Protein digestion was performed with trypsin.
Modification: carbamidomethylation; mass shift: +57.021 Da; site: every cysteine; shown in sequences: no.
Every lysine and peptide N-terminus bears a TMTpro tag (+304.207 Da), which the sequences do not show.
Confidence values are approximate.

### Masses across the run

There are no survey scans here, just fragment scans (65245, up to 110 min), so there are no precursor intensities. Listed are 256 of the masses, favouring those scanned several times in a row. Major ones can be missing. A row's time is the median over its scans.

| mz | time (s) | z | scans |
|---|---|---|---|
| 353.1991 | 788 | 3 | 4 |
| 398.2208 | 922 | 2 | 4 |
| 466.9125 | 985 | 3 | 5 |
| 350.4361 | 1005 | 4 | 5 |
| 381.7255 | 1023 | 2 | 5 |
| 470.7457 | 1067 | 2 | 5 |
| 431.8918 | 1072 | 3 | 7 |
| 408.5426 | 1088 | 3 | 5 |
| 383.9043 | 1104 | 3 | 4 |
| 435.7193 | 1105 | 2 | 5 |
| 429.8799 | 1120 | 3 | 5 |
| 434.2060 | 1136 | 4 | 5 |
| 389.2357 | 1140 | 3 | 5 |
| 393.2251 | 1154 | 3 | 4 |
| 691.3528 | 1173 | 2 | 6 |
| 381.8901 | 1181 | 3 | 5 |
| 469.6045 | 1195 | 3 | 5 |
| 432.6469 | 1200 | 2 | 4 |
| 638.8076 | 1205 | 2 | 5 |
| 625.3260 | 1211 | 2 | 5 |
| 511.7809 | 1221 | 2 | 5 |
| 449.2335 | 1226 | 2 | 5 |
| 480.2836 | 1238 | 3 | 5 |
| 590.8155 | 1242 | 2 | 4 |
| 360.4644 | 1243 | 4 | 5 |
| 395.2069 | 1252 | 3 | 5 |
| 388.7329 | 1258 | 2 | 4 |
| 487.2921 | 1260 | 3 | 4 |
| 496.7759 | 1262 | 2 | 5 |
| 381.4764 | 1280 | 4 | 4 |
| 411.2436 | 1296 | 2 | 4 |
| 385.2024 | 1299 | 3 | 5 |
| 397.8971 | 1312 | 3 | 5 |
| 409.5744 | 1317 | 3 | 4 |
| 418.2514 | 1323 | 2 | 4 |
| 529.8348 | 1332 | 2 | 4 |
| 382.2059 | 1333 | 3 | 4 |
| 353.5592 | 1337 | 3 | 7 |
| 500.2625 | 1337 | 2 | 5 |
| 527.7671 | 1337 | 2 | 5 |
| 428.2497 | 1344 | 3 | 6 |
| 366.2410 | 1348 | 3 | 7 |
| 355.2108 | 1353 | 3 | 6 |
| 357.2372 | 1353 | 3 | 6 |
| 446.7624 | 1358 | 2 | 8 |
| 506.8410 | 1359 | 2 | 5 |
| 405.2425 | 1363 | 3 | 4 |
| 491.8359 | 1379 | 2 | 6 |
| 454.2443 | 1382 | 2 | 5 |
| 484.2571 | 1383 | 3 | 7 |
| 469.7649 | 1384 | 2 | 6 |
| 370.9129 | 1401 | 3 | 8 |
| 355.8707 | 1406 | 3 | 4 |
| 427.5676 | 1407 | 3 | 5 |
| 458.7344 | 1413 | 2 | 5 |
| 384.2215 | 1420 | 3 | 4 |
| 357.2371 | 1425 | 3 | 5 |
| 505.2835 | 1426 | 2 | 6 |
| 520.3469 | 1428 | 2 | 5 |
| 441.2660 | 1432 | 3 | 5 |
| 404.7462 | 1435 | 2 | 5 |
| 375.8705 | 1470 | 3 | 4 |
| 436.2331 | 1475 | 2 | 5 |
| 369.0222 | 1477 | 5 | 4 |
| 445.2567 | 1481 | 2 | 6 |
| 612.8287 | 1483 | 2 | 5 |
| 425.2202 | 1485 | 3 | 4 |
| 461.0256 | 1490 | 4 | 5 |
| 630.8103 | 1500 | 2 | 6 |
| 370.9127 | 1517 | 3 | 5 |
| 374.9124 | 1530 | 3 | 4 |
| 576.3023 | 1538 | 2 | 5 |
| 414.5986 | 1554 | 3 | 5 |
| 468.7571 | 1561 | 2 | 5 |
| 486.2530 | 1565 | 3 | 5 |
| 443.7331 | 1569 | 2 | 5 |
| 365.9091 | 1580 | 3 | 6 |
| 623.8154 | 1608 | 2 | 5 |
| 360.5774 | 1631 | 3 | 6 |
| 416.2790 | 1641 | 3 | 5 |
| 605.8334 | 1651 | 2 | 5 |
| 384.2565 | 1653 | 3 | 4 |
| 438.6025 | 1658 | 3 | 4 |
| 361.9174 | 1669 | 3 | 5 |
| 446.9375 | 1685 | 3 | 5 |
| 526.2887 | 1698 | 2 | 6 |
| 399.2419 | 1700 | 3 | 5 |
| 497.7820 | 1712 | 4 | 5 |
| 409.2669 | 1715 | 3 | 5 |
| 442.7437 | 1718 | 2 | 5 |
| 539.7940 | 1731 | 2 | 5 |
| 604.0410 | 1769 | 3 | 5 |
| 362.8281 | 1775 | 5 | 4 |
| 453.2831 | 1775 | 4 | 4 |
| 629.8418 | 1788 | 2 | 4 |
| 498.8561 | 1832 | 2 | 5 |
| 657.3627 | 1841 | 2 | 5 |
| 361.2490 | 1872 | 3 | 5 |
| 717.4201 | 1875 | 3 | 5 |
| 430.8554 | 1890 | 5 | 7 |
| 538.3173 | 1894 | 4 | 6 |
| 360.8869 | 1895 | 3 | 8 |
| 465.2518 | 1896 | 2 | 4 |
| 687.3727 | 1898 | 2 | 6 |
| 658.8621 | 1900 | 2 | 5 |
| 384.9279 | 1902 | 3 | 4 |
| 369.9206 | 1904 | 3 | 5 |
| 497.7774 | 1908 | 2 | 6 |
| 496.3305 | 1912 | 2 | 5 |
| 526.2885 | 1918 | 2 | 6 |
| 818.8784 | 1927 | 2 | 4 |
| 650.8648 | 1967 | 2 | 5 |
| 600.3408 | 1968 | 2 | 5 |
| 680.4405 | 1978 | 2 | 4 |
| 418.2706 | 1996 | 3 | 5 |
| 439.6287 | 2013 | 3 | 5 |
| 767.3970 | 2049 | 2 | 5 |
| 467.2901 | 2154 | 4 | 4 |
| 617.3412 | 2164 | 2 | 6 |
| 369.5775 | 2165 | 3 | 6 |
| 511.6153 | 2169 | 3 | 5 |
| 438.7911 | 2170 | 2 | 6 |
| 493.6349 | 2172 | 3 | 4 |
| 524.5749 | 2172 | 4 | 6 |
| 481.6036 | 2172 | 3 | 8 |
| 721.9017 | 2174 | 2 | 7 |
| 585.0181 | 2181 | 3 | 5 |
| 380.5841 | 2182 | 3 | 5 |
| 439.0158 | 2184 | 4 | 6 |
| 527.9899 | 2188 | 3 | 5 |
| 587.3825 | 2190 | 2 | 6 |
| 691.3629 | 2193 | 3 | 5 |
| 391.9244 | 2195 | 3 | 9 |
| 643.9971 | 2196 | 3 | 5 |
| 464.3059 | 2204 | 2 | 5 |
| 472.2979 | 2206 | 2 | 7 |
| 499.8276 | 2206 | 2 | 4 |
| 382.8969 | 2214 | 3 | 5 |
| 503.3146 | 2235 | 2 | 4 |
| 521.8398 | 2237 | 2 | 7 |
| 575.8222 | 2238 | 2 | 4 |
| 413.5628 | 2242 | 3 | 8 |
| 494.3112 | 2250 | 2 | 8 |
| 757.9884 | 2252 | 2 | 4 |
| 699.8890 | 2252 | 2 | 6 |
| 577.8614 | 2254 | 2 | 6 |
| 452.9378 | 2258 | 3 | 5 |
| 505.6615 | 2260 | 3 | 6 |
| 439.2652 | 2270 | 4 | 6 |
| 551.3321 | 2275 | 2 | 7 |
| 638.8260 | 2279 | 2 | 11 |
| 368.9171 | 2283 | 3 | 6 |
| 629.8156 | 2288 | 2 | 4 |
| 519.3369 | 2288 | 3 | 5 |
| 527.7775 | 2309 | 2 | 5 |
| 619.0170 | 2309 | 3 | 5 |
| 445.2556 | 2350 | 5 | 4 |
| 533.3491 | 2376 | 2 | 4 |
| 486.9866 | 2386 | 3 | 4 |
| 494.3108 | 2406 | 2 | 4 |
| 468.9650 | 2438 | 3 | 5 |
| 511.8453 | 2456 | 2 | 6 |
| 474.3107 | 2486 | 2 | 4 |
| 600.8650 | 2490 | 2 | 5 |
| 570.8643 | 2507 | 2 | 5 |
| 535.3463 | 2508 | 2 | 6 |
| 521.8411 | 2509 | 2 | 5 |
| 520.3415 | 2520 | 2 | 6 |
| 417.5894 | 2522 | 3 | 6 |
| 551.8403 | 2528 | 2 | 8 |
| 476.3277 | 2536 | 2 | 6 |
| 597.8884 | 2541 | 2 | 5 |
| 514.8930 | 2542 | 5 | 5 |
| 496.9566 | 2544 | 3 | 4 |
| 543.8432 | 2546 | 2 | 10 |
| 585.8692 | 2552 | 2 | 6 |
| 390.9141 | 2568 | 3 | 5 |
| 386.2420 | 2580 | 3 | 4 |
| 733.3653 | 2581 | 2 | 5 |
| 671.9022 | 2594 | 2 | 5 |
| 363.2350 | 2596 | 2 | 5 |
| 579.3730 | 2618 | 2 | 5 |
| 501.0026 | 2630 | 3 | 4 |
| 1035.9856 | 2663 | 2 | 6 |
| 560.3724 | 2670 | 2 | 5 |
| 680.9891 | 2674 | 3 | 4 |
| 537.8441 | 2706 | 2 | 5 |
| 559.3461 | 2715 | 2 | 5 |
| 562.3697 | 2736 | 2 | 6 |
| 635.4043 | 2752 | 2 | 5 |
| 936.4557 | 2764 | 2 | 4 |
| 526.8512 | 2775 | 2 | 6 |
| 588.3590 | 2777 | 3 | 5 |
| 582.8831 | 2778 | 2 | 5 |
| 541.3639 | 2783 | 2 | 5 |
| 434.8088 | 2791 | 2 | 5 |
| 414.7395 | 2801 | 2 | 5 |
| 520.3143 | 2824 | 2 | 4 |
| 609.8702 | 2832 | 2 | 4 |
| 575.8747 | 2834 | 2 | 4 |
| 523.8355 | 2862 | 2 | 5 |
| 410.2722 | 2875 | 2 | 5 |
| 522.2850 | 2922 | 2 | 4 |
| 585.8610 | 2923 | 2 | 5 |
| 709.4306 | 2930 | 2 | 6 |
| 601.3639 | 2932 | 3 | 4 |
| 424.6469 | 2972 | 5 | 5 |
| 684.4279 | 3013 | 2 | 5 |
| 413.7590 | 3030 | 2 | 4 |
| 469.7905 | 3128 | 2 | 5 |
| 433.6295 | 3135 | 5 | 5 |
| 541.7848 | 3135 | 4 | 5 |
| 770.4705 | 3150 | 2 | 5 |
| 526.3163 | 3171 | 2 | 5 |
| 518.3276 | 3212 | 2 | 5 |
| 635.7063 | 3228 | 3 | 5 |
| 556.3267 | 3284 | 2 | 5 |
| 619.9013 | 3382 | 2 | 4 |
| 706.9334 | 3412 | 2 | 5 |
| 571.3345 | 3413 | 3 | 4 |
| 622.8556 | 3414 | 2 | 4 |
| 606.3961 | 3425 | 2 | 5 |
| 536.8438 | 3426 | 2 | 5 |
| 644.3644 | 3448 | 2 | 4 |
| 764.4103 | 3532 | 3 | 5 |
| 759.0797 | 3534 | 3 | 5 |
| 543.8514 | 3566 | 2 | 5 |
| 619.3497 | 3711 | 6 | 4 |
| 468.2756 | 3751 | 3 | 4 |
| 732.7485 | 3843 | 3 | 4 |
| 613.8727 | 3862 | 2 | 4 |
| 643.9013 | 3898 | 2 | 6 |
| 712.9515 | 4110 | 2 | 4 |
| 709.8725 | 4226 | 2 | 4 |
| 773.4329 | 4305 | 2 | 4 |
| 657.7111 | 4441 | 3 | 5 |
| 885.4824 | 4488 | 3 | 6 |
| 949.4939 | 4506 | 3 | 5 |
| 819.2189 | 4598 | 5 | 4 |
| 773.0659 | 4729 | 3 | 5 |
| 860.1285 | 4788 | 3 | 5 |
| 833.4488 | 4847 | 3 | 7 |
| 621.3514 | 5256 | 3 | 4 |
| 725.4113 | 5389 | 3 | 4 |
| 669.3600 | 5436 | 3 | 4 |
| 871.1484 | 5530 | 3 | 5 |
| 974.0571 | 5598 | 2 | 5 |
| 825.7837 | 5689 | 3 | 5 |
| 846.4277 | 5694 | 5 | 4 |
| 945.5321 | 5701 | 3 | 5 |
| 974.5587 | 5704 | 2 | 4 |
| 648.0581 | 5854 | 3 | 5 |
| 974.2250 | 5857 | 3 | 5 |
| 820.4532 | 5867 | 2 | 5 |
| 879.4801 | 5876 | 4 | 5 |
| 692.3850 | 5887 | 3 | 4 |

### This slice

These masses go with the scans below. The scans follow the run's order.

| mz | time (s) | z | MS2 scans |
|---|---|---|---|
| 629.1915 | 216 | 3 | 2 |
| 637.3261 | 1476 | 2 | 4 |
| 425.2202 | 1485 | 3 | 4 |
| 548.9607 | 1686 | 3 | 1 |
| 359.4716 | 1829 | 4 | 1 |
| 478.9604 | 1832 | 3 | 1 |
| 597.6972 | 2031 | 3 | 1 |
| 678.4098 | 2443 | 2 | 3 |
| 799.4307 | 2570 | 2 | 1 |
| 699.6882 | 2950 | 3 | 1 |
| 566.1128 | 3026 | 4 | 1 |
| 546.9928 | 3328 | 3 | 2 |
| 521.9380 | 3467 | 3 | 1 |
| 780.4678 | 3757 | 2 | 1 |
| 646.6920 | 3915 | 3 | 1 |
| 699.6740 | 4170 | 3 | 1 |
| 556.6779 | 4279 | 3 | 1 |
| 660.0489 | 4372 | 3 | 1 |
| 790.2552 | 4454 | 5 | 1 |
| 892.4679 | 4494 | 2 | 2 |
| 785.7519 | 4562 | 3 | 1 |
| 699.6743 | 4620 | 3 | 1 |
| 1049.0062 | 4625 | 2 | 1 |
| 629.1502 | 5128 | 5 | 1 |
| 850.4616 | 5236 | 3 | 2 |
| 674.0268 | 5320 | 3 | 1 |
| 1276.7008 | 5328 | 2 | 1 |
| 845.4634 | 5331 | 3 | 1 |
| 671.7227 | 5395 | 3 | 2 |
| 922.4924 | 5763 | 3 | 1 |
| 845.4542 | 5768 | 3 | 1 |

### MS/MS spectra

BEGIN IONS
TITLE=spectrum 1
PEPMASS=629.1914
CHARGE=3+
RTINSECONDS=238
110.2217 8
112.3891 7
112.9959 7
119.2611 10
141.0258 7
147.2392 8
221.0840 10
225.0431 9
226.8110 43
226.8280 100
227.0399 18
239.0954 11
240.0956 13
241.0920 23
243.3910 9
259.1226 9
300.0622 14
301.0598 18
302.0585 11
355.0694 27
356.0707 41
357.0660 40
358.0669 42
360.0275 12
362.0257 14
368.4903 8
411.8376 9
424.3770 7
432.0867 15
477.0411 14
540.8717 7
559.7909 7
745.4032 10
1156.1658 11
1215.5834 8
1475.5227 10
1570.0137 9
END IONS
Peptide: unidentified

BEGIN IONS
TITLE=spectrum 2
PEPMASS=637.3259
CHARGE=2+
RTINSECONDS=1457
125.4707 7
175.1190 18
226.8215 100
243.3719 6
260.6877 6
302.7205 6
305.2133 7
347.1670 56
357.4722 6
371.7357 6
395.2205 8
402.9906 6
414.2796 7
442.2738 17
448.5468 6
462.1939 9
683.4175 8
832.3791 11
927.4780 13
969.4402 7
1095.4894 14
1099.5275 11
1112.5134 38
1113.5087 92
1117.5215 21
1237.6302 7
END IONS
Peptide: HLQEN(+0.98)GDR
Certainty: 99%
Runners-up: -
Fragment assignments: 175.1190 y(1), 347.1670 y(3), 462.1939 y(4), 832.3791 y(7), 442.2738 b(1), 683.4175 b(3), 927.4780 b(5), 1099.5275 b(7), 414.2796 a(1), 305.2133 cleaved tag

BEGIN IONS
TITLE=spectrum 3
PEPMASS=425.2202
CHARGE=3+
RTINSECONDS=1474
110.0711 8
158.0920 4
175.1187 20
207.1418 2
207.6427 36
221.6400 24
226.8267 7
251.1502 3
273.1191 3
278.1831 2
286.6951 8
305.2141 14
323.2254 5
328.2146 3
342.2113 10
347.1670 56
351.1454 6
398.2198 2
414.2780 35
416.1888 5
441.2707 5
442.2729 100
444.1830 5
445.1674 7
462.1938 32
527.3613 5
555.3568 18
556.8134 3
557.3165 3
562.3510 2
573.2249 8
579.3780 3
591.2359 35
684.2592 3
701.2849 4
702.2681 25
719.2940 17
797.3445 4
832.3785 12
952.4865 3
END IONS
The same neutral mass as scan 2, in a different charge state and at about the same time. Recurring here: scan 2's b(1), y(1), y(3), y(4) and y(7).
Peptide: HLQEN(+0.98)GDR
Certainty: 99%
Runners-up: -
Fragment assignments: 175.1187 y(1), 347.1670 y(3), 462.1938 y(4), 591.2359 y(5), 719.2940 y(6), 832.3785 y(7), 442.2729 b(1), 221.6400 b(1)++, 555.3568 b(2), 278.1831 b(2)++, 342.2113 b(3)++, 158.0920 y(1)-NH3, 273.1191 y(2)-NH3, 444.1830 y(4)-H2O, 445.1674 y(4)-NH3, 573.2249 y(5)-H2O, 701.2849 y(6)-H2O, 702.2681 y(6)-NH3, 351.1454 y(6)-H2O++, 398.2198 b(4)-NH3++, 414.2780 a(1), 527.3613 a(2), 110.0711 Imm-H, 305.2141 cleaved tag

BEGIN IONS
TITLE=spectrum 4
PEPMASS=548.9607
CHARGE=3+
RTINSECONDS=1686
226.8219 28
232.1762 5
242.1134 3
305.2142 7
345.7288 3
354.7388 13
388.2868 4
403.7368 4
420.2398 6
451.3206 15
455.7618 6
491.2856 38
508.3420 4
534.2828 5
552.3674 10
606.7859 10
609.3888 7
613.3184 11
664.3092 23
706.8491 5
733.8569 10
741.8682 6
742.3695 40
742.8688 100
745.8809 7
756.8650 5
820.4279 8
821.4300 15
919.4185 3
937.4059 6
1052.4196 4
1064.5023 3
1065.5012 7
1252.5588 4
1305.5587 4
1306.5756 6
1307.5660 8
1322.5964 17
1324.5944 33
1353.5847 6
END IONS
Peptide: DEDGTDRTK
Certainty: 99%
Runners-up: -
Fragment assignments: 451.3206 y(1), 552.3674 y(2), 354.7388 y(3)++, 491.2856 y(6)++, 613.3184 y(8)++, 420.2398 b(1), 664.3092 b(3), 937.4059 b(6), 345.7288 y(3)-H2O++, 403.7368 y(4)-NH3++, 305.2142 cleaved tag

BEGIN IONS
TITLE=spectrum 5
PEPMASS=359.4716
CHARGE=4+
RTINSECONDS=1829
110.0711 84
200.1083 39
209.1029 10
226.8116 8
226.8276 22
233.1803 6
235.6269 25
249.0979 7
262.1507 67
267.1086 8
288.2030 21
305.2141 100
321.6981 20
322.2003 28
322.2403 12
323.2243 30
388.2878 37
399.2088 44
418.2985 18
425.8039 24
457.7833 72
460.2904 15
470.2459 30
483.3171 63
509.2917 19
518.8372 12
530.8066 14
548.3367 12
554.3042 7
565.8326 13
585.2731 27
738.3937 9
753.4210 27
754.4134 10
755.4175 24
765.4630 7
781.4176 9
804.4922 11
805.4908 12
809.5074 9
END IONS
Peptide: IKDAHSR
Certainty: 99%
Runners-up: -
Fragment assignments: 262.1507 y(2), 399.2088 y(3), 200.1083 y(3)++, 470.2459 y(4), 235.6269 y(4)++, 585.2731 y(5), 509.2917 y(6)++, 418.2985 b(1), 425.8039 b(2)++, 483.3171 b(3)++, 518.8372 b(4)++, 209.1029 int AH, 548.3367 int KD, 110.0711 Imm-H, 305.2141 cleaved tag

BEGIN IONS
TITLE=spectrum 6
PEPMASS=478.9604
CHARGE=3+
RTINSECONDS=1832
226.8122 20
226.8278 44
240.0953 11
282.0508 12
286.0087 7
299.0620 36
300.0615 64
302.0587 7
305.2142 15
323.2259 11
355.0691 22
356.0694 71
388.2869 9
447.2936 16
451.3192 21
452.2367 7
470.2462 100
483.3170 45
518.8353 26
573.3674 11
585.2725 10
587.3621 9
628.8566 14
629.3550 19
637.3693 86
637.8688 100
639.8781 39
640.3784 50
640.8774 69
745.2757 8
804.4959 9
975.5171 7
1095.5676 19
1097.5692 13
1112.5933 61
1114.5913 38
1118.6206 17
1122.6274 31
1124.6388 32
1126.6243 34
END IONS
The same neutral mass as scan 5, in a different charge state and at about the same time. Shared peaks include that scan's b(3)++, b(4)++, y(4) and y(5).
Peptide: IKDAHSR
Certainty: 95%
Runners-up: -
Fragment assignments: 470.2462 y(4), 585.2725 y(5), 483.3170 b(3)++, 518.8353 b(4)++, 587.3621 b(5)++, 452.2367 y(4)-H2O, 305.2142 cleaved tag

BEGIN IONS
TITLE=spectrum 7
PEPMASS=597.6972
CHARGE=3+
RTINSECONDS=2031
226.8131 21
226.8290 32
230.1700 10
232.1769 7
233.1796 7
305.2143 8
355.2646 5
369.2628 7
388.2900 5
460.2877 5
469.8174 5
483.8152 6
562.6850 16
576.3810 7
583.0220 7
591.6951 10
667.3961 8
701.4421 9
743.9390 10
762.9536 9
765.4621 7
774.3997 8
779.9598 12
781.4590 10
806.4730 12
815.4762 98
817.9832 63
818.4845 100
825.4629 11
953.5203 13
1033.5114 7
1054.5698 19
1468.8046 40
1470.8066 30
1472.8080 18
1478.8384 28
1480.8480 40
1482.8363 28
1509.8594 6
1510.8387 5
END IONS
Peptide: KTGAGTKES
Certainty: 90%
Runners-up: -
Fragment assignments: 667.3961 y(3), 825.4629 y(5), 953.5203 y(7), 1054.5698 y(8), 369.2628 b(1)++, 483.8152 b(4)++, 591.6951 prec-H2O+++, 305.2143 cleaved tag

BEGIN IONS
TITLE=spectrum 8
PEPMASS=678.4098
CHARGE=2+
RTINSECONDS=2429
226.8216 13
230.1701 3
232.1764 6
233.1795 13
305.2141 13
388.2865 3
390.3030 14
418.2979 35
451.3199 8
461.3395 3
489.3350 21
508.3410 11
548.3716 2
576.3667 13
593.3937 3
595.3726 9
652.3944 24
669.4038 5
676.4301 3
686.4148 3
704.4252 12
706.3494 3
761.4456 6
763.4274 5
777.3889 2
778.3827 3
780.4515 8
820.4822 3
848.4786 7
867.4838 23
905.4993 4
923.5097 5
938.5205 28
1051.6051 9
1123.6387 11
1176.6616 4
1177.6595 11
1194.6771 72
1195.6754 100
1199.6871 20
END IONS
Peptide: LASQGSGK
Certainty: 99%
Runners-up: -
Fragment assignments: 451.3199 y(1), 508.3410 y(2), 595.3726 y(3), 652.3944 y(4), 780.4515 y(5), 867.4838 y(6), 938.5205 y(7), 418.2979 b(1), 489.3350 b(2), 576.3667 b(3), 704.4252 b(4), 761.4456 b(5), 848.4786 b(6), 905.4993 b(7), 763.4274 y(5)-NH3, 686.4148 b(4)-H2O, 390.3030 a(1), 461.3395 a(2), 548.3716 a(3), 676.4301 a(4), 820.4822 a(6), 669.4038 prec-H2O++, 305.2141 cleaved tag

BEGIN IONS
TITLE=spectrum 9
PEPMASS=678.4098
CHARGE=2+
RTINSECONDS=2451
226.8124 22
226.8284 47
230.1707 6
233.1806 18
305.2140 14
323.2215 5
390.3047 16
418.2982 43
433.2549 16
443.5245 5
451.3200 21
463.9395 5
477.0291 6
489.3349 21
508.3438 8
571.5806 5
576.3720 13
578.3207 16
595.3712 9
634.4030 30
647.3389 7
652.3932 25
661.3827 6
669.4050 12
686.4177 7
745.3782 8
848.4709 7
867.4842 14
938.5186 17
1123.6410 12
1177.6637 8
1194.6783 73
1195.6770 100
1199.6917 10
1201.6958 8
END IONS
Same precursor as scan 8 and at about the same time. Recurring here: scan 8's b(3), b(6), y(1), y(2), y(3), y(4), y(6) and y(7).
Peptide: LASQGSGK
Certainty: 99%
Runners-up: -
Fragment assignments: 451.3200 y(1), 508.3438 y(2), 595.3712 y(3), 652.3932 y(4), 867.4842 y(6), 938.5186 y(7), 418.2982 b(1), 489.3349 b(2), 576.3720 b(3), 848.4709 b(6), 686.4177 b(4)-H2O, 390.3047 a(1), 669.4050 prec-H2O++, 305.2140 cleaved tag

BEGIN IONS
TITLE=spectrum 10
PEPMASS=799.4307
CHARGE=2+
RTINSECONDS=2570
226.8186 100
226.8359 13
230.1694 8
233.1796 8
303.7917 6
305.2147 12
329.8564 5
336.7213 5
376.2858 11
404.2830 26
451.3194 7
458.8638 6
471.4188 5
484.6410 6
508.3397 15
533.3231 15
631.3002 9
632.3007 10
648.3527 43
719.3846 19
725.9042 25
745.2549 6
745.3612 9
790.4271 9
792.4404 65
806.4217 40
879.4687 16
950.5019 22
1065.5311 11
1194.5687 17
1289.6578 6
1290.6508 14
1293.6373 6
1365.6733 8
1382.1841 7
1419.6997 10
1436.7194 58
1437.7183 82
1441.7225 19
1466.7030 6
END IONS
Peptide: VEN(+0.98)ASPKDE
Certainty: 99%
Runners-up: -
Fragment assignments: 792.4404 y(4), 879.4687 y(5), 950.5019 y(6), 1065.5311 y(7), 1194.5687 y(8), 404.2830 b(1), 533.3231 b(2), 648.3527 b(3), 719.3846 b(4), 806.4217 b(5), 725.9042 b(8)++, 376.2858 a(1), 790.4271 prec-H2O++, 305.2147 cleaved tag

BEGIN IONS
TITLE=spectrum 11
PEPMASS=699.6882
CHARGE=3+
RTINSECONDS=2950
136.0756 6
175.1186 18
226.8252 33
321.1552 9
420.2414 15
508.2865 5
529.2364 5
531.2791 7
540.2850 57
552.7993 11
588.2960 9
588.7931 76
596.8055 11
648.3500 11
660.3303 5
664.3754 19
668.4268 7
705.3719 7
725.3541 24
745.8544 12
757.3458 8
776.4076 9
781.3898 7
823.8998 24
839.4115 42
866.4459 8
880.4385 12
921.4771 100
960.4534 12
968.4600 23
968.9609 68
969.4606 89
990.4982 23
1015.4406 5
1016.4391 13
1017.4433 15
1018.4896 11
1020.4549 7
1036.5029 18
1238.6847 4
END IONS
Peptide: DVEGAERN(+0.98)GAEGVGLYR
Certainty: 99%
Runners-up: -
Fragment assignments: 175.1186 y(1), 508.2865 y(4), 664.3754 y(6), 921.4771 y(9), 1036.5029 y(10), 596.8055 y(11)++, 725.3541 y(14)++, 839.4115 y(16)++, 420.2414 b(1), 648.3500 b(3), 705.3719 b(4), 776.4076 b(5), 531.2791 b(7)++, 588.7931 b(8)++, 745.8544 b(12)++, 823.8998 b(14)++, 880.4385 b(15)++, 321.1552 y(2)-NH3, 1018.4896 y(10)-H2O, 588.2960 y(11)-NH3++, 136.0756 Imm-Y

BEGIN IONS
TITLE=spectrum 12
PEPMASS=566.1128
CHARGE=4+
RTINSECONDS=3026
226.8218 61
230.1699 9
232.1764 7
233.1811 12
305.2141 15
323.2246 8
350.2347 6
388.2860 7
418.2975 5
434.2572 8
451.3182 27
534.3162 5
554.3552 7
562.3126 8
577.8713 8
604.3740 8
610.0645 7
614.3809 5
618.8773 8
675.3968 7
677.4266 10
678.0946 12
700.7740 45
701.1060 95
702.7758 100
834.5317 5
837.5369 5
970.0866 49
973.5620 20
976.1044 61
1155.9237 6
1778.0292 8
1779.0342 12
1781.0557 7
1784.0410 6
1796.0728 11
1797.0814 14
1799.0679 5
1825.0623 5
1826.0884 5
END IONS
Peptide: EGALKEAAKK
Certainty: 90%
Runners-up: -
Fragment assignments: 451.3182 y(1), 577.8713 y(5)++, 610.0645 y(9)+++, 434.2572 b(1), 562.3126 b(3), 675.3968 b(4), 554.3552 b(5)++, 618.8773 b(6)++, 604.3740 b(9)+++, 534.3162 a(3), 305.2141 cleaved tag

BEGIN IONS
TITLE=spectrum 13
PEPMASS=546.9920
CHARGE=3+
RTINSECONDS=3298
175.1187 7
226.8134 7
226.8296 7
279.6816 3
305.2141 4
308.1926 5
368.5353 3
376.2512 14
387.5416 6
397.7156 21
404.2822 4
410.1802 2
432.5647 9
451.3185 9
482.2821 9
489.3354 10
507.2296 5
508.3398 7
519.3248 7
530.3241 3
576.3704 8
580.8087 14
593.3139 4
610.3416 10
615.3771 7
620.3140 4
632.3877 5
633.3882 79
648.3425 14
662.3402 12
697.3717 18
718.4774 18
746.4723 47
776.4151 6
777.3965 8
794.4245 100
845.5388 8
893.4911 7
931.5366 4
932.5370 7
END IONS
Peptide: AISGIVPSQGHIR
Certainty: 99%
Runners-up: -
Fragment assignments: 175.1187 y(1), 482.2821 y(4), 610.3416 y(5), 697.3717 y(6), 794.4245 y(7), 397.7156 y(7)++, 893.4911 y(8), 376.2512 b(1), 489.3354 b(2), 576.3704 b(3), 633.3882 b(4), 746.4723 b(5), 845.5388 b(6), 593.3139 y(5)-NH3, 776.4151 y(7)-H2O, 777.3965 y(7)-NH3, 615.3771 b(4)-H2O, 718.4774 a(5), 410.1802 int SQGH, 507.2296 int PSQGH, 620.3140 int PSQGHI, 305.2141 cleaved tag

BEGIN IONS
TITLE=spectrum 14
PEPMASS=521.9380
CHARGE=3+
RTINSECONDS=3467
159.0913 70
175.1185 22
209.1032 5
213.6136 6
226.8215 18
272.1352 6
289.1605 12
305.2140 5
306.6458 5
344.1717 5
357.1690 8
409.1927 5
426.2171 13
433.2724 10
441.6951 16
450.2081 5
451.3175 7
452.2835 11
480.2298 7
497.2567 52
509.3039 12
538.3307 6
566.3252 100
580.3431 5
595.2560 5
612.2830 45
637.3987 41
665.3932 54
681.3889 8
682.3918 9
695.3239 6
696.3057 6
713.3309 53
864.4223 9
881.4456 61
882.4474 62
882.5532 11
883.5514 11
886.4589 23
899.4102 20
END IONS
Peptide: FGGVWTDAHNR
Certainty: 99%
Runners-up: -
Fragment assignments: 175.1185 y(1), 289.1605 y(2), 426.2171 y(3), 213.6136 y(3)++, 497.2567 y(4), 612.2830 y(5), 306.6458 y(5)++, 713.3309 y(6), 357.1690 y(6)++, 899.4102 y(7), 450.2081 y(7)++, 452.2835 b(1), 509.3039 b(2), 566.3252 b(3), 665.3932 b(4), 272.1352 y(2)-NH3, 409.1927 y(3)-NH3, 480.2298 y(4)-NH3, 595.2560 y(5)-NH3, 695.3239 y(6)-H2O, 696.3057 y(6)-NH3, 441.6951 y(7)-NH3++, 538.3307 a(3), 637.3987 a(4), 209.1032 int AH, 159.0913 Imm-W, 305.2140 cleaved tag

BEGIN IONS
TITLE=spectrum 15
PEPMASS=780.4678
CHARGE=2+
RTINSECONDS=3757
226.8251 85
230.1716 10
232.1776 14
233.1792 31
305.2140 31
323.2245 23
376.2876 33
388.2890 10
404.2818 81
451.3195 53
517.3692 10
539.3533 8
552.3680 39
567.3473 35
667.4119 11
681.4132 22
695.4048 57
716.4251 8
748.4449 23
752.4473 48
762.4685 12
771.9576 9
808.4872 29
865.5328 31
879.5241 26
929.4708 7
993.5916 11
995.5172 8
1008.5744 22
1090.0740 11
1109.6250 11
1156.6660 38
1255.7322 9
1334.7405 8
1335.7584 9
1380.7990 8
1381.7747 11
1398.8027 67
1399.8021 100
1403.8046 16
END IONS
Peptide: VYQLAETK
Certainty: 99%
Runners-up: -
Fragment assignments: 451.3195 y(1), 552.3680 y(2), 681.4132 y(3), 752.4473 y(4), 865.5328 y(5), 993.5916 y(6), 1156.6660 y(7), 404.2818 b(1), 567.3473 b(2), 695.4048 b(3), 808.4872 b(4), 879.5241 b(5), 1008.5744 b(6), 1109.6250 b(7), 376.2876 a(1), 539.3533 a(2), 667.4119 a(3), 771.9576 prec-NH3++, 305.2140 cleaved tag

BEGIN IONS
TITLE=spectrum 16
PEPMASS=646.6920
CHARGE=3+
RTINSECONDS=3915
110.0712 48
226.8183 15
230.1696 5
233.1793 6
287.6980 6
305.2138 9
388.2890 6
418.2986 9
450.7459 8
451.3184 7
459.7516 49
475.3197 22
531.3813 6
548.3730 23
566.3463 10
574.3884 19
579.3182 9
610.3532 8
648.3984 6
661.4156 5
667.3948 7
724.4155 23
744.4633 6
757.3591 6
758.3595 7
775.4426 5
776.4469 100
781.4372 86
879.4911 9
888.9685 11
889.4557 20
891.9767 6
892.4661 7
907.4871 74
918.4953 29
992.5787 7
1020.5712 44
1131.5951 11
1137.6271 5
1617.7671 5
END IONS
Peptide: GLVSDMIHGGTKD
Certainty: 99%
Runners-up: -
Fragment assignments: 566.3463 y(2), 667.3948 y(3), 724.4155 y(4), 781.4372 y(5), 918.4953 y(6), 459.7516 y(6)++, 475.3197 b(2), 574.3884 b(3), 661.4156 b(4), 776.4469 b(5), 907.4871 b(6), 1020.5712 b(7), 579.3182 b(8)++, 450.7459 y(6)-H2O++, 879.4911 a(6), 992.5787 a(7), 648.3984 int GGTK, 110.0712 Imm-H, 305.2138 cleaved tag

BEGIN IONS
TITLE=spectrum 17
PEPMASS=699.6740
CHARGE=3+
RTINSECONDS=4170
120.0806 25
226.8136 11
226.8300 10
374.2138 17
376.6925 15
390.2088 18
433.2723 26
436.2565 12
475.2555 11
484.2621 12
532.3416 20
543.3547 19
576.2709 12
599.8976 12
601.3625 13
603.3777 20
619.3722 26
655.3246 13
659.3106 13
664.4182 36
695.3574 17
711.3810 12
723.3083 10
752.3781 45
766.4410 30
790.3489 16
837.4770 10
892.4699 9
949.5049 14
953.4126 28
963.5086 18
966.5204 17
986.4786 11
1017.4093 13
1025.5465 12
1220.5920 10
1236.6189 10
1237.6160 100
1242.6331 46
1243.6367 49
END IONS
Peptide: QVSFNSIYMM(+15.99)ADSGAR
Certainty: 95%
Runners-up: -
Fragment assignments: 390.2088 y(4), 576.2709 y(6), 723.3083 y(7), 1017.4093 y(9), 433.2723 b(1), 532.3416 b(2), 619.3722 b(3), 766.4410 b(4), 659.3106 y(7)-CH4SO, 790.3489 y(8)-CH4SO, 953.4126 y(9)-CH4SO, 601.3625 b(3)-H2O, 949.5049 b(6)-H2O, 120.0806 Imm-F

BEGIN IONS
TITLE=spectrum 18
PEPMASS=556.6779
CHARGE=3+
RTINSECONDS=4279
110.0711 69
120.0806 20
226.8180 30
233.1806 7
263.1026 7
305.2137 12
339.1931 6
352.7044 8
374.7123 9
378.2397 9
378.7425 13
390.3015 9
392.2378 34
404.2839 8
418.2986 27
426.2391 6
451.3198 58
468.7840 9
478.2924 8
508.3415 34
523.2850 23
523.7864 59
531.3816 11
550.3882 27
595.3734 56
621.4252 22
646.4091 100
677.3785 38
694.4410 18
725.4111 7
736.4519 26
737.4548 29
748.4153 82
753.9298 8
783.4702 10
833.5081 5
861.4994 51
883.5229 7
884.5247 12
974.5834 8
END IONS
Peptide: VSADALLVSGK
Certainty: 99%
Runners-up: -
Fragment assignments: 451.3198 y(1), 508.3415 y(2), 595.3734 y(3), 694.4410 y(4), 404.2839 b(1), 677.3785 b(4), 748.4153 b(5), 861.4994 b(6), 974.5834 b(7), 833.5081 a(6), 305.2137 cleaved tag

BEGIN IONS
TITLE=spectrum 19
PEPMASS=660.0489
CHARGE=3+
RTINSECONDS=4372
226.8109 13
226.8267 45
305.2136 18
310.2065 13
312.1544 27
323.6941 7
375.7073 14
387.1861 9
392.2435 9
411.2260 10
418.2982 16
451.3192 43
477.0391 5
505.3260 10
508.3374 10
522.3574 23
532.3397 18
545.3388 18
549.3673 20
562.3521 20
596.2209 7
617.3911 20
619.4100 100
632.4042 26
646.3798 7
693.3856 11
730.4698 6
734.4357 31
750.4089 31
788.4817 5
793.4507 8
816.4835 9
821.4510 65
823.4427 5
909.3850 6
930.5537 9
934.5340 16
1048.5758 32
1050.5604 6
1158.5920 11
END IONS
Peptide: SIGMGALNPVDPAK
Certainty: 99%
Runners-up: -
Fragment assignments: 451.3192 y(1), 522.3574 y(2), 619.4100 y(3), 310.2065 y(3)++, 734.4357 y(4), 930.5537 y(6), 392.2435 b(1), 505.3260 b(2), 562.3521 b(3), 693.3856 b(4), 750.4089 b(5), 821.4510 b(6), 934.5340 b(7), 1048.5758 b(8), 816.4835 y(5)-NH3, 793.4507 a(6), 312.1544 int PVD, 305.2136 cleaved tag

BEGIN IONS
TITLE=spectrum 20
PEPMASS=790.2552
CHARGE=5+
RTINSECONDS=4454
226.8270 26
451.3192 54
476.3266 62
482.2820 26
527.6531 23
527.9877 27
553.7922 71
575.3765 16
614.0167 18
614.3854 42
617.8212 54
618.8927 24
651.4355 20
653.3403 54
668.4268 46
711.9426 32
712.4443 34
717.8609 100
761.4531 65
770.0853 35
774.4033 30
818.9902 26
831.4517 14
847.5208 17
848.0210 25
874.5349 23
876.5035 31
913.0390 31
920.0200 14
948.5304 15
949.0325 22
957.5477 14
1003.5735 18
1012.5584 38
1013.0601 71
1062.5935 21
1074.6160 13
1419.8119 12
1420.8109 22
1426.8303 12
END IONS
Peptide: TKIPTSVSVDDSGQVMIPEKGDVSLK
Certainty: 99%
Runners-up: -
Fragment assignments: 451.3192 y(1), 651.4355 y(3), 527.6531 y(9)+++, 847.5208 y(10)++, 913.0390 y(11)++, 476.3266 b(3)++, 575.3765 b(5)++, 618.8927 b(6)++, 668.4268 b(7)++, 711.9426 b(8)++, 818.9902 b(10)++, 876.5035 b(11)++, 920.0200 b(12)++, 948.5304 b(13)++, 1012.5584 b(14)++, 831.4517 int PEKGD, 527.9877 y(9)+++ isotope, 712.4443 b(8)++ isotope, 848.0210 y(10)++ isotope, 949.0325 b(13)++ isotope, 1013.0601 b(14)++ isotope

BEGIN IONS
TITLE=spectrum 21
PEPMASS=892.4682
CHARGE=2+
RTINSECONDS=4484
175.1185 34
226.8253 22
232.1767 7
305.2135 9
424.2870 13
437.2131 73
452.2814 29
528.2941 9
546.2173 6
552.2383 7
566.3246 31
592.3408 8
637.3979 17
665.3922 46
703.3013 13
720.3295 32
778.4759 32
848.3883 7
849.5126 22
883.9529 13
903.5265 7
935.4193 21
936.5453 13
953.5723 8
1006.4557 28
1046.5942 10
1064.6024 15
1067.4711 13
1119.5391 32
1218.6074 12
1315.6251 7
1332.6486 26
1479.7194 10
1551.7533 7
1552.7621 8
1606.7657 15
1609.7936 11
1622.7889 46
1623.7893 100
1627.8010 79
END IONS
Peptide: FNVLASQPADFDR
Certainty: 99%
Runners-up: -
Fragment assignments: 175.1185 y(1), 437.2131 y(3), 552.2383 y(4), 720.3295 y(6), 848.3883 y(7), 935.4193 y(8), 1006.4557 y(9), 1119.5391 y(10), 1218.6074 y(11), 1332.6486 y(12), 452.2814 b(1), 566.3246 b(2), 665.3922 b(3), 778.4759 b(4), 849.5126 b(5), 936.5453 b(6), 1064.6024 b(7), 703.3013 y(6)-NH3, 1315.6251 y(12)-NH3, 1046.5942 b(7)-H2O, 424.2870 a(1), 637.3979 a(3), 883.9529 prec-NH3++, 546.2173 int PADFD, 305.2135 cleaved tag

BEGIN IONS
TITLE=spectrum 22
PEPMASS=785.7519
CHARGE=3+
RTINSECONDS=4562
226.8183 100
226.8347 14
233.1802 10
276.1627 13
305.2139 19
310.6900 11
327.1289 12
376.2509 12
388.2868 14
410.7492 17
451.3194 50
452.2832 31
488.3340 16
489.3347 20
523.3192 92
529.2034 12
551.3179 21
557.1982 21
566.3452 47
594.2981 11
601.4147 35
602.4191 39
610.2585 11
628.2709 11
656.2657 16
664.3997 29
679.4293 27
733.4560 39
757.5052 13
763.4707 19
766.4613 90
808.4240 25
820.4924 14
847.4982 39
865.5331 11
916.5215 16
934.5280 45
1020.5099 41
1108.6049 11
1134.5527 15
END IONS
Peptide: VM(+15.99)LVGSSNLNPDTLQGSFR
Certainty: 90%
Runners-up: -
Fragment assignments: 594.2981 y(5), 808.4240 y(7), 1020.5099 y(9), 1134.5527 y(10), 551.3179 b(2), 664.3997 b(3), 763.4707 b(4), 820.4924 b(5), 1108.6049 b(8), 523.3192 a(2), 327.1289 int NPD, 305.2139 cleaved tag

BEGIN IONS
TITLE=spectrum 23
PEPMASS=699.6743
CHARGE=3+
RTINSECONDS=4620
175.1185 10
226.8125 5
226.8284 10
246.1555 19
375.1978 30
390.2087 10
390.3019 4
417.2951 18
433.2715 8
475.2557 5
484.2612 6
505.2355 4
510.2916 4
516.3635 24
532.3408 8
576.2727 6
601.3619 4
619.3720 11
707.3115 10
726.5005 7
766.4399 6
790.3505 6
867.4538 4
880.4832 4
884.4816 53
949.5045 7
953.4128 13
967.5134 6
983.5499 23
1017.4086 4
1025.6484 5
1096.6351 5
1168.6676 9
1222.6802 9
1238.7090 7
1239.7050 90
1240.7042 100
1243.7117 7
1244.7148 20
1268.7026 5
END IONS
The same precursor as scan 17, but 8 min later. A modification may sit on another residue here, which would move the fragments between the two sites. The peaks in common include that scan's b(1), b(2), b(3), b(4), y(4), y(6) and y(9).
Peptide: QVSFNSIYM(+15.99)MADSGAR
Certainty: 95%
Runners-up: -
Fragment assignments: 175.1185 y(1), 246.1555 y(2), 390.2087 y(4), 505.2355 y(5), 576.2727 y(6), 707.3115 y(7), 1017.4086 y(9), 433.2715 b(1), 532.3408 b(2), 619.3720 b(3), 766.4399 b(4), 880.4832 b(5), 967.5134 b(6), 790.3505 y(8)-CH4SO, 953.4128 y(9)-CH4SO, 601.3619 b(3)-H2O, 949.5045 b(6)-H2O

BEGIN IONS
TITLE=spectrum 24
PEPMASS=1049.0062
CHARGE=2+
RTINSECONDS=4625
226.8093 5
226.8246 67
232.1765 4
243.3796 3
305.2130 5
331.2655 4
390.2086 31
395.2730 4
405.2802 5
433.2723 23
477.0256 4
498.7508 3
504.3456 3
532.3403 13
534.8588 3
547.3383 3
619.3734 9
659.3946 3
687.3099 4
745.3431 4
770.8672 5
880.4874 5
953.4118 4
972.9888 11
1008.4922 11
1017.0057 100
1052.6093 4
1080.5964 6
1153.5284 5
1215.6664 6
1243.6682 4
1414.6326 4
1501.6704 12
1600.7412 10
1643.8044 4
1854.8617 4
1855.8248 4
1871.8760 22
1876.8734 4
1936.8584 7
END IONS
Peptide: QVSFNSIYM(+15.99)MADSGAR
Certainty: 45%
Runners-up: QVSFNSIYMM(+15.99)ADSGAR, 40%
Fragment assignments for the leading candidate: 390.2086 y(4), 433.2723 b(1), 532.3403 b(2), 619.3734 b(3), 880.4874 b(5), 1080.5964 b(7), 1243.6682 b(8), 953.4118 y(9)-CH4SO, 1153.5284 y(11)-CH4SO, 1414.6326 y(13)-CH4SO, 1501.6704 y(14)-CH4SO, 1600.7412 y(15)-CH4SO, 1643.8044 b(12)-CH4SO, 405.2802 a(1), 504.3456 a(2), 1052.6093 a(7), 1215.6664 a(8), 1017.0057 prec-CH4SO++, 305.2130 cleaved tag

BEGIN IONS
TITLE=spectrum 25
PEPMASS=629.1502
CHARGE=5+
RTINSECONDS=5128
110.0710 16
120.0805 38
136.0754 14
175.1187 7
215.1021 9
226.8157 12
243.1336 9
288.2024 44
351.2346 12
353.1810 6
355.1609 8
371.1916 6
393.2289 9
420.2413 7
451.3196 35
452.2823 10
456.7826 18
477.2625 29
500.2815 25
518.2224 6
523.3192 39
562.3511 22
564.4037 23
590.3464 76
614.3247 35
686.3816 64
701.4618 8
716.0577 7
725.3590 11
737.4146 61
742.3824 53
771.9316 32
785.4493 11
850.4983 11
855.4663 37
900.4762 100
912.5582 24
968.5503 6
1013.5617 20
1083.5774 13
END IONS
Peptide: DGIFLEQLELHPEQYLPNHLK
Certainty: 99%
Runners-up: -
Fragment assignments: 451.3196 y(1), 564.4037 y(2), 701.4618 y(3), 351.2346 y(3)++, 912.5582 y(5), 456.7826 y(5)++, 771.9316 y(10)++, 420.2413 b(1), 477.2625 b(2), 590.3464 b(3), 737.4146 b(4), 850.4983 b(5), 562.3511 a(3), 243.1336 int LE, 353.1810 int LEQ-H2O, 355.1609 int PEQ, 371.1916 int LEQ, 518.2224 int PEQY, 110.0710 Imm-H, 120.0805 Imm-F, 136.0754 Imm-Y

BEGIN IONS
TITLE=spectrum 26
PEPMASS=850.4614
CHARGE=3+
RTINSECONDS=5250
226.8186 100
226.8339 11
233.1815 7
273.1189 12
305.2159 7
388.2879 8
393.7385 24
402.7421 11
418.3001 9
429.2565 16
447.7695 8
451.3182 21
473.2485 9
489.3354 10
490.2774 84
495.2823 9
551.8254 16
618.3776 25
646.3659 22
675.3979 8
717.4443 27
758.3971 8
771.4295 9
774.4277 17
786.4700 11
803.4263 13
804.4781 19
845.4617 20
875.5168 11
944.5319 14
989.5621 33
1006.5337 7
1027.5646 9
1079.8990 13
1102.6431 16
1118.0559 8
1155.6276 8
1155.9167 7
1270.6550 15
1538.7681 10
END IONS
Peptide: LAEVSANIIDQM(+15.99)VAQGVPFAR
Certainty: 99%
Runners-up: -
Fragment assignments: 490.2774 y(4), 646.3659 y(6), 774.4277 y(7), 845.4617 y(8), 944.5319 y(9), 418.3001 b(1), 489.3354 b(2), 618.3776 b(3), 717.4443 b(4), 804.4781 b(5), 875.5168 b(6), 989.5621 b(7), 1102.6431 b(8), 473.2485 y(4)-NH3, 1027.5646 y(10)-CH4SO, 1155.6276 y(11)-CH4SO, 1270.6550 y(12)-CH4SO, 786.4700 b(5)-H2O, 273.1189 int SAN, 305.2159 cleaved tag

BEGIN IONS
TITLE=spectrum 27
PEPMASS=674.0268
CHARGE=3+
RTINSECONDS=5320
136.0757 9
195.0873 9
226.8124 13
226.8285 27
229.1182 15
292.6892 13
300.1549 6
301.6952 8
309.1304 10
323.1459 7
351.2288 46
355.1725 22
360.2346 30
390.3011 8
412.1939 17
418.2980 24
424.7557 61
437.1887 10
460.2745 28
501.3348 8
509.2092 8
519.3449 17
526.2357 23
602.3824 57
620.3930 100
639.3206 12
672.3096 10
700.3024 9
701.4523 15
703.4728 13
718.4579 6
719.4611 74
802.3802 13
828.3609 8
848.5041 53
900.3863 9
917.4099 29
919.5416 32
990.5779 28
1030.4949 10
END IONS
Peptide: ITTVQ(+0.98)AAIDYINGHQA
Certainty: 99%
Runners-up: -
Fragment assignments: 355.1725 y(3), 412.1939 y(4), 526.2357 y(5), 639.3206 y(6), 802.3802 y(7), 917.4099 y(8), 1030.4949 y(9), 418.2980 b(1), 519.3449 b(2), 620.3930 b(3), 719.4611 b(4), 848.5041 b(5), 919.5416 b(6), 990.5779 b(7), 509.2092 y(5)-NH3, 900.3863 y(8)-NH3, 501.3348 b(2)-H2O, 602.3824 b(3)-H2O, 701.4523 b(4)-H2O, 390.3011 a(1), 195.0873 int GH, 229.1182 int VQ(+0.98), 300.1549 int VQ(+0.98)A, 309.1304 int NGH, 323.1459 int GHQ, 437.1887 int NGHQ, 136.0757 Imm-Y

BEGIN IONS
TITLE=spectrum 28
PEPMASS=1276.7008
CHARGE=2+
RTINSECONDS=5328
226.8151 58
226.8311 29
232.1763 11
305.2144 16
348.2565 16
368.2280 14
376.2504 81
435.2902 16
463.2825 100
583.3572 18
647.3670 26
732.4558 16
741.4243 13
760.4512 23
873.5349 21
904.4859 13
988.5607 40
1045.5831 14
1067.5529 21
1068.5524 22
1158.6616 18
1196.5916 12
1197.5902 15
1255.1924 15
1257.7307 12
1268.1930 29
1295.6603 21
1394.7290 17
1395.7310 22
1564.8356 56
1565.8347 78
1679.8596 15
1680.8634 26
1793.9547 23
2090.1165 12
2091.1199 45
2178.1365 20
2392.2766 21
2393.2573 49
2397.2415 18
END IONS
Peptide: ASPSLLDGIVVEYYGTPTPLR
Certainty: 99%
Runners-up: -
Fragment assignments: 583.3572 y(5), 741.4243 y(7), 904.4859 y(8), 1067.5529 y(9), 1196.5916 y(10), 1295.6603 y(11), 1394.7290 y(12), 1564.8356 y(14), 1679.8596 y(15), 2090.1165 y(19), 376.2504 b(1), 463.2825 b(2), 647.3670 b(4), 760.4512 b(5), 873.5349 b(6), 988.5607 b(7), 1045.5831 b(8), 1158.6616 b(9), 1257.7307 b(10), 368.2280 y(3)-NH3, 1793.9547 b(14)-H2O, 348.2565 a(1), 435.2902 a(2), 732.4558 a(5), 1268.1930 prec-NH3++, 305.2144 cleaved tag, 1068.5524 y(9) isotope, 1197.5902 y(10) isotope, 1395.7310 y(12) isotope, 1565.8347 y(14) isotope, 1680.8634 y(15) isotope

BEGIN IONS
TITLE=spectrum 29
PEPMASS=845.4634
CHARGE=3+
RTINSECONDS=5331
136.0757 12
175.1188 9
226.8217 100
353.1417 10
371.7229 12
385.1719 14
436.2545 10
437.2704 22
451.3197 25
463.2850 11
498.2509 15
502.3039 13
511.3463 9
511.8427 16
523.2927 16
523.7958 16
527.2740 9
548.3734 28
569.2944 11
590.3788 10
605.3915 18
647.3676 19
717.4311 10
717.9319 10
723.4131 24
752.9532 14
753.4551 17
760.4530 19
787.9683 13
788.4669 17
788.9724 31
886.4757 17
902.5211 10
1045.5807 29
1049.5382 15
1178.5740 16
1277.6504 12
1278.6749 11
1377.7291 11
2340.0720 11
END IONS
Peptide: ASPSLLDGIVVEYYGT(-18.01)PTPLR
Certainty: 45%
Runners-up: ASPSLLDGIVVEYYGTPT(-18.01)PLR, 45%; anything else, 10%
Fragment assignments for the leading candidate: 175.1188 y(1), 723.4131 y(7), 886.4757 y(8), 1049.5382 y(9), 1178.5740 y(10), 1277.6504 y(11), 463.2850 b(2), 647.3676 b(4), 760.4530 b(5), 1045.5807 b(8), 136.0757 Imm-Y

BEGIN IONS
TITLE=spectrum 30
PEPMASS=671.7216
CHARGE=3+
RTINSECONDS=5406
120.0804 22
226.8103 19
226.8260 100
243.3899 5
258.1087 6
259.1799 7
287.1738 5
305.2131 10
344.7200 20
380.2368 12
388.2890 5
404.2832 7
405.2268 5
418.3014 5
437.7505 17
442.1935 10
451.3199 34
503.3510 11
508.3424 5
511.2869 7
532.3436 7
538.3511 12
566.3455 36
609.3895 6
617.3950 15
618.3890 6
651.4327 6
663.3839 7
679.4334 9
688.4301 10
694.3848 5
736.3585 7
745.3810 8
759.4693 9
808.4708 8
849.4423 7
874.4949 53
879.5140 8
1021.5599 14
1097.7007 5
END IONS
Peptide: VVNAADFLAELN(+0.98)K
Certainty: 99%
Runners-up: -
Fragment assignments: 451.3199 y(1), 566.3455 y(2), 679.4334 y(3), 808.4708 y(4), 879.5140 y(5), 404.2832 b(1), 503.3510 b(2), 617.3950 b(3), 688.4301 b(4), 759.4693 b(5), 874.4949 b(6), 1021.5599 b(7), 258.1087 int AAD, 120.0804 Imm-F, 305.2131 cleaved tag

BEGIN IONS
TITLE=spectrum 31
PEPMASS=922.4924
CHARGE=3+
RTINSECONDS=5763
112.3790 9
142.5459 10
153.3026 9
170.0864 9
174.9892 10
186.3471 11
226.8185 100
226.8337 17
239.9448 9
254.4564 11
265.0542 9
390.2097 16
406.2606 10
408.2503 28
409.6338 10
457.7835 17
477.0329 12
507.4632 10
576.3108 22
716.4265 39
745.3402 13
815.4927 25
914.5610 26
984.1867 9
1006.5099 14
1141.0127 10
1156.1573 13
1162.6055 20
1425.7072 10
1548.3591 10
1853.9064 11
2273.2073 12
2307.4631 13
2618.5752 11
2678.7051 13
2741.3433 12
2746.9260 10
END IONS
Peptide: TPVNVVAQDIFDGVTESISVSGAR
Certainty: 90%
Runners-up: -
Fragment assignments: 390.2097 y(4), 576.3108 y(6), 1006.5099 y(10), 1162.6055 y(12), 406.2606 b(1), 716.4265 b(4), 815.4927 b(5), 914.5610 b(6)

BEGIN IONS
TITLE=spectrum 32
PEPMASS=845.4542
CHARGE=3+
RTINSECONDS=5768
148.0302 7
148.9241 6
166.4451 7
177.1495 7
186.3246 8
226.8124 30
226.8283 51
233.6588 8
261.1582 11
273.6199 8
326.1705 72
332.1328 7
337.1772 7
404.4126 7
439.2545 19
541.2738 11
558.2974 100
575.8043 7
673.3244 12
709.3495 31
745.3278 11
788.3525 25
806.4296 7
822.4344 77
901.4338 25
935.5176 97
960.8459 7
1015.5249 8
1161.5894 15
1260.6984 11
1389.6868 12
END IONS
Peptide: MESGILPIDIFLLDDPSQAR
Certainty: 99%
Runners-up: -
Fragment assignments: 558.2974 y(5), 673.3244 y(6), 788.3525 y(7), 901.4338 y(8), 1161.5894 y(10), 1389.6868 y(12), 709.3495 b(4), 822.4344 b(5), 935.5176 b(6), 541.2738 y(5)-NH3, 261.1582 int IF, 326.1705 int PID, 439.2545 int LPID

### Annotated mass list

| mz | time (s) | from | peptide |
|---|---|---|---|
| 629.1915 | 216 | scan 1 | unknown |
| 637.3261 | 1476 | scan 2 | HLQEN(+0.98)GDR |
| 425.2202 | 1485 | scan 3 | HLQEN(+0.98)GDR |
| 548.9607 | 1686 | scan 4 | DEDGTDRTK |
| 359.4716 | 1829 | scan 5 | IKDAHSR |
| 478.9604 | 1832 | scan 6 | IKDAHSR |
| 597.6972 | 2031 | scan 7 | KTGAGTKES |
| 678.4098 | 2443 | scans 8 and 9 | LASQGSGK |
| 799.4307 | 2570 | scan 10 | VEN(+0.98)ASPKDE |
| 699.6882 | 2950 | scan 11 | DVEGAERN(+0.98)GAEGVGLYR |
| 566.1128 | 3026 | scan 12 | EGALKEAAKK |
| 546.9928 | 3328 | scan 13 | AISGIVPSQGHIR |
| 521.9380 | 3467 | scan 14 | FGGVWTDAHNR |
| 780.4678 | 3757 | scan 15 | VYQLAETK |
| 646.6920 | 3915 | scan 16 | GLVSDMIHGGTKD |
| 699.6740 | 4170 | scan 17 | QVSFNSIYMM(+15.99)ADSGAR |
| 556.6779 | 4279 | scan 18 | VSADALLVSGK |
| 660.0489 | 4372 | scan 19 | SIGMGALNPVDPAK |
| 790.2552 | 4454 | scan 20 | TKIPTSVSVDDSGQVMIPEKGDVSLK |
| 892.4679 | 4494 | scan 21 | FNVLASQPADFDR |
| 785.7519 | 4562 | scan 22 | VM(+15.99)LVGSSNLNPDTLQGSFR |
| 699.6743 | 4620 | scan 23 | QVSFNSIYM(+15.99)MADSGAR |
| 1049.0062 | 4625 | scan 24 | QVSFNSIYM(+15.99)MADSGAR (site uncertain) |
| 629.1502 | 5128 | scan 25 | DGIFLEQLELHPEQYLPNHLK |
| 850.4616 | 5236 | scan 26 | LAEVSANIIDQM(+15.99)VAQGVPFAR |
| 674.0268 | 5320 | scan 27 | ITTVQ(+0.98)AAIDYINGHQA |
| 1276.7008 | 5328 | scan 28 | ASPSLLDGIVVEYYGTPTPLR |
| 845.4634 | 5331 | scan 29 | ASPSLLDGIVVEYYGT(-18.01)PTPLR (site uncertain) |
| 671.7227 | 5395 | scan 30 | VVNAADFLAELN(+0.98)K |
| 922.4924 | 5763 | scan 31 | TPVNVVAQDIFDGVTESISVSGAR |
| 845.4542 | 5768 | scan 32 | MESGILPIDIFLLDDPSQAR |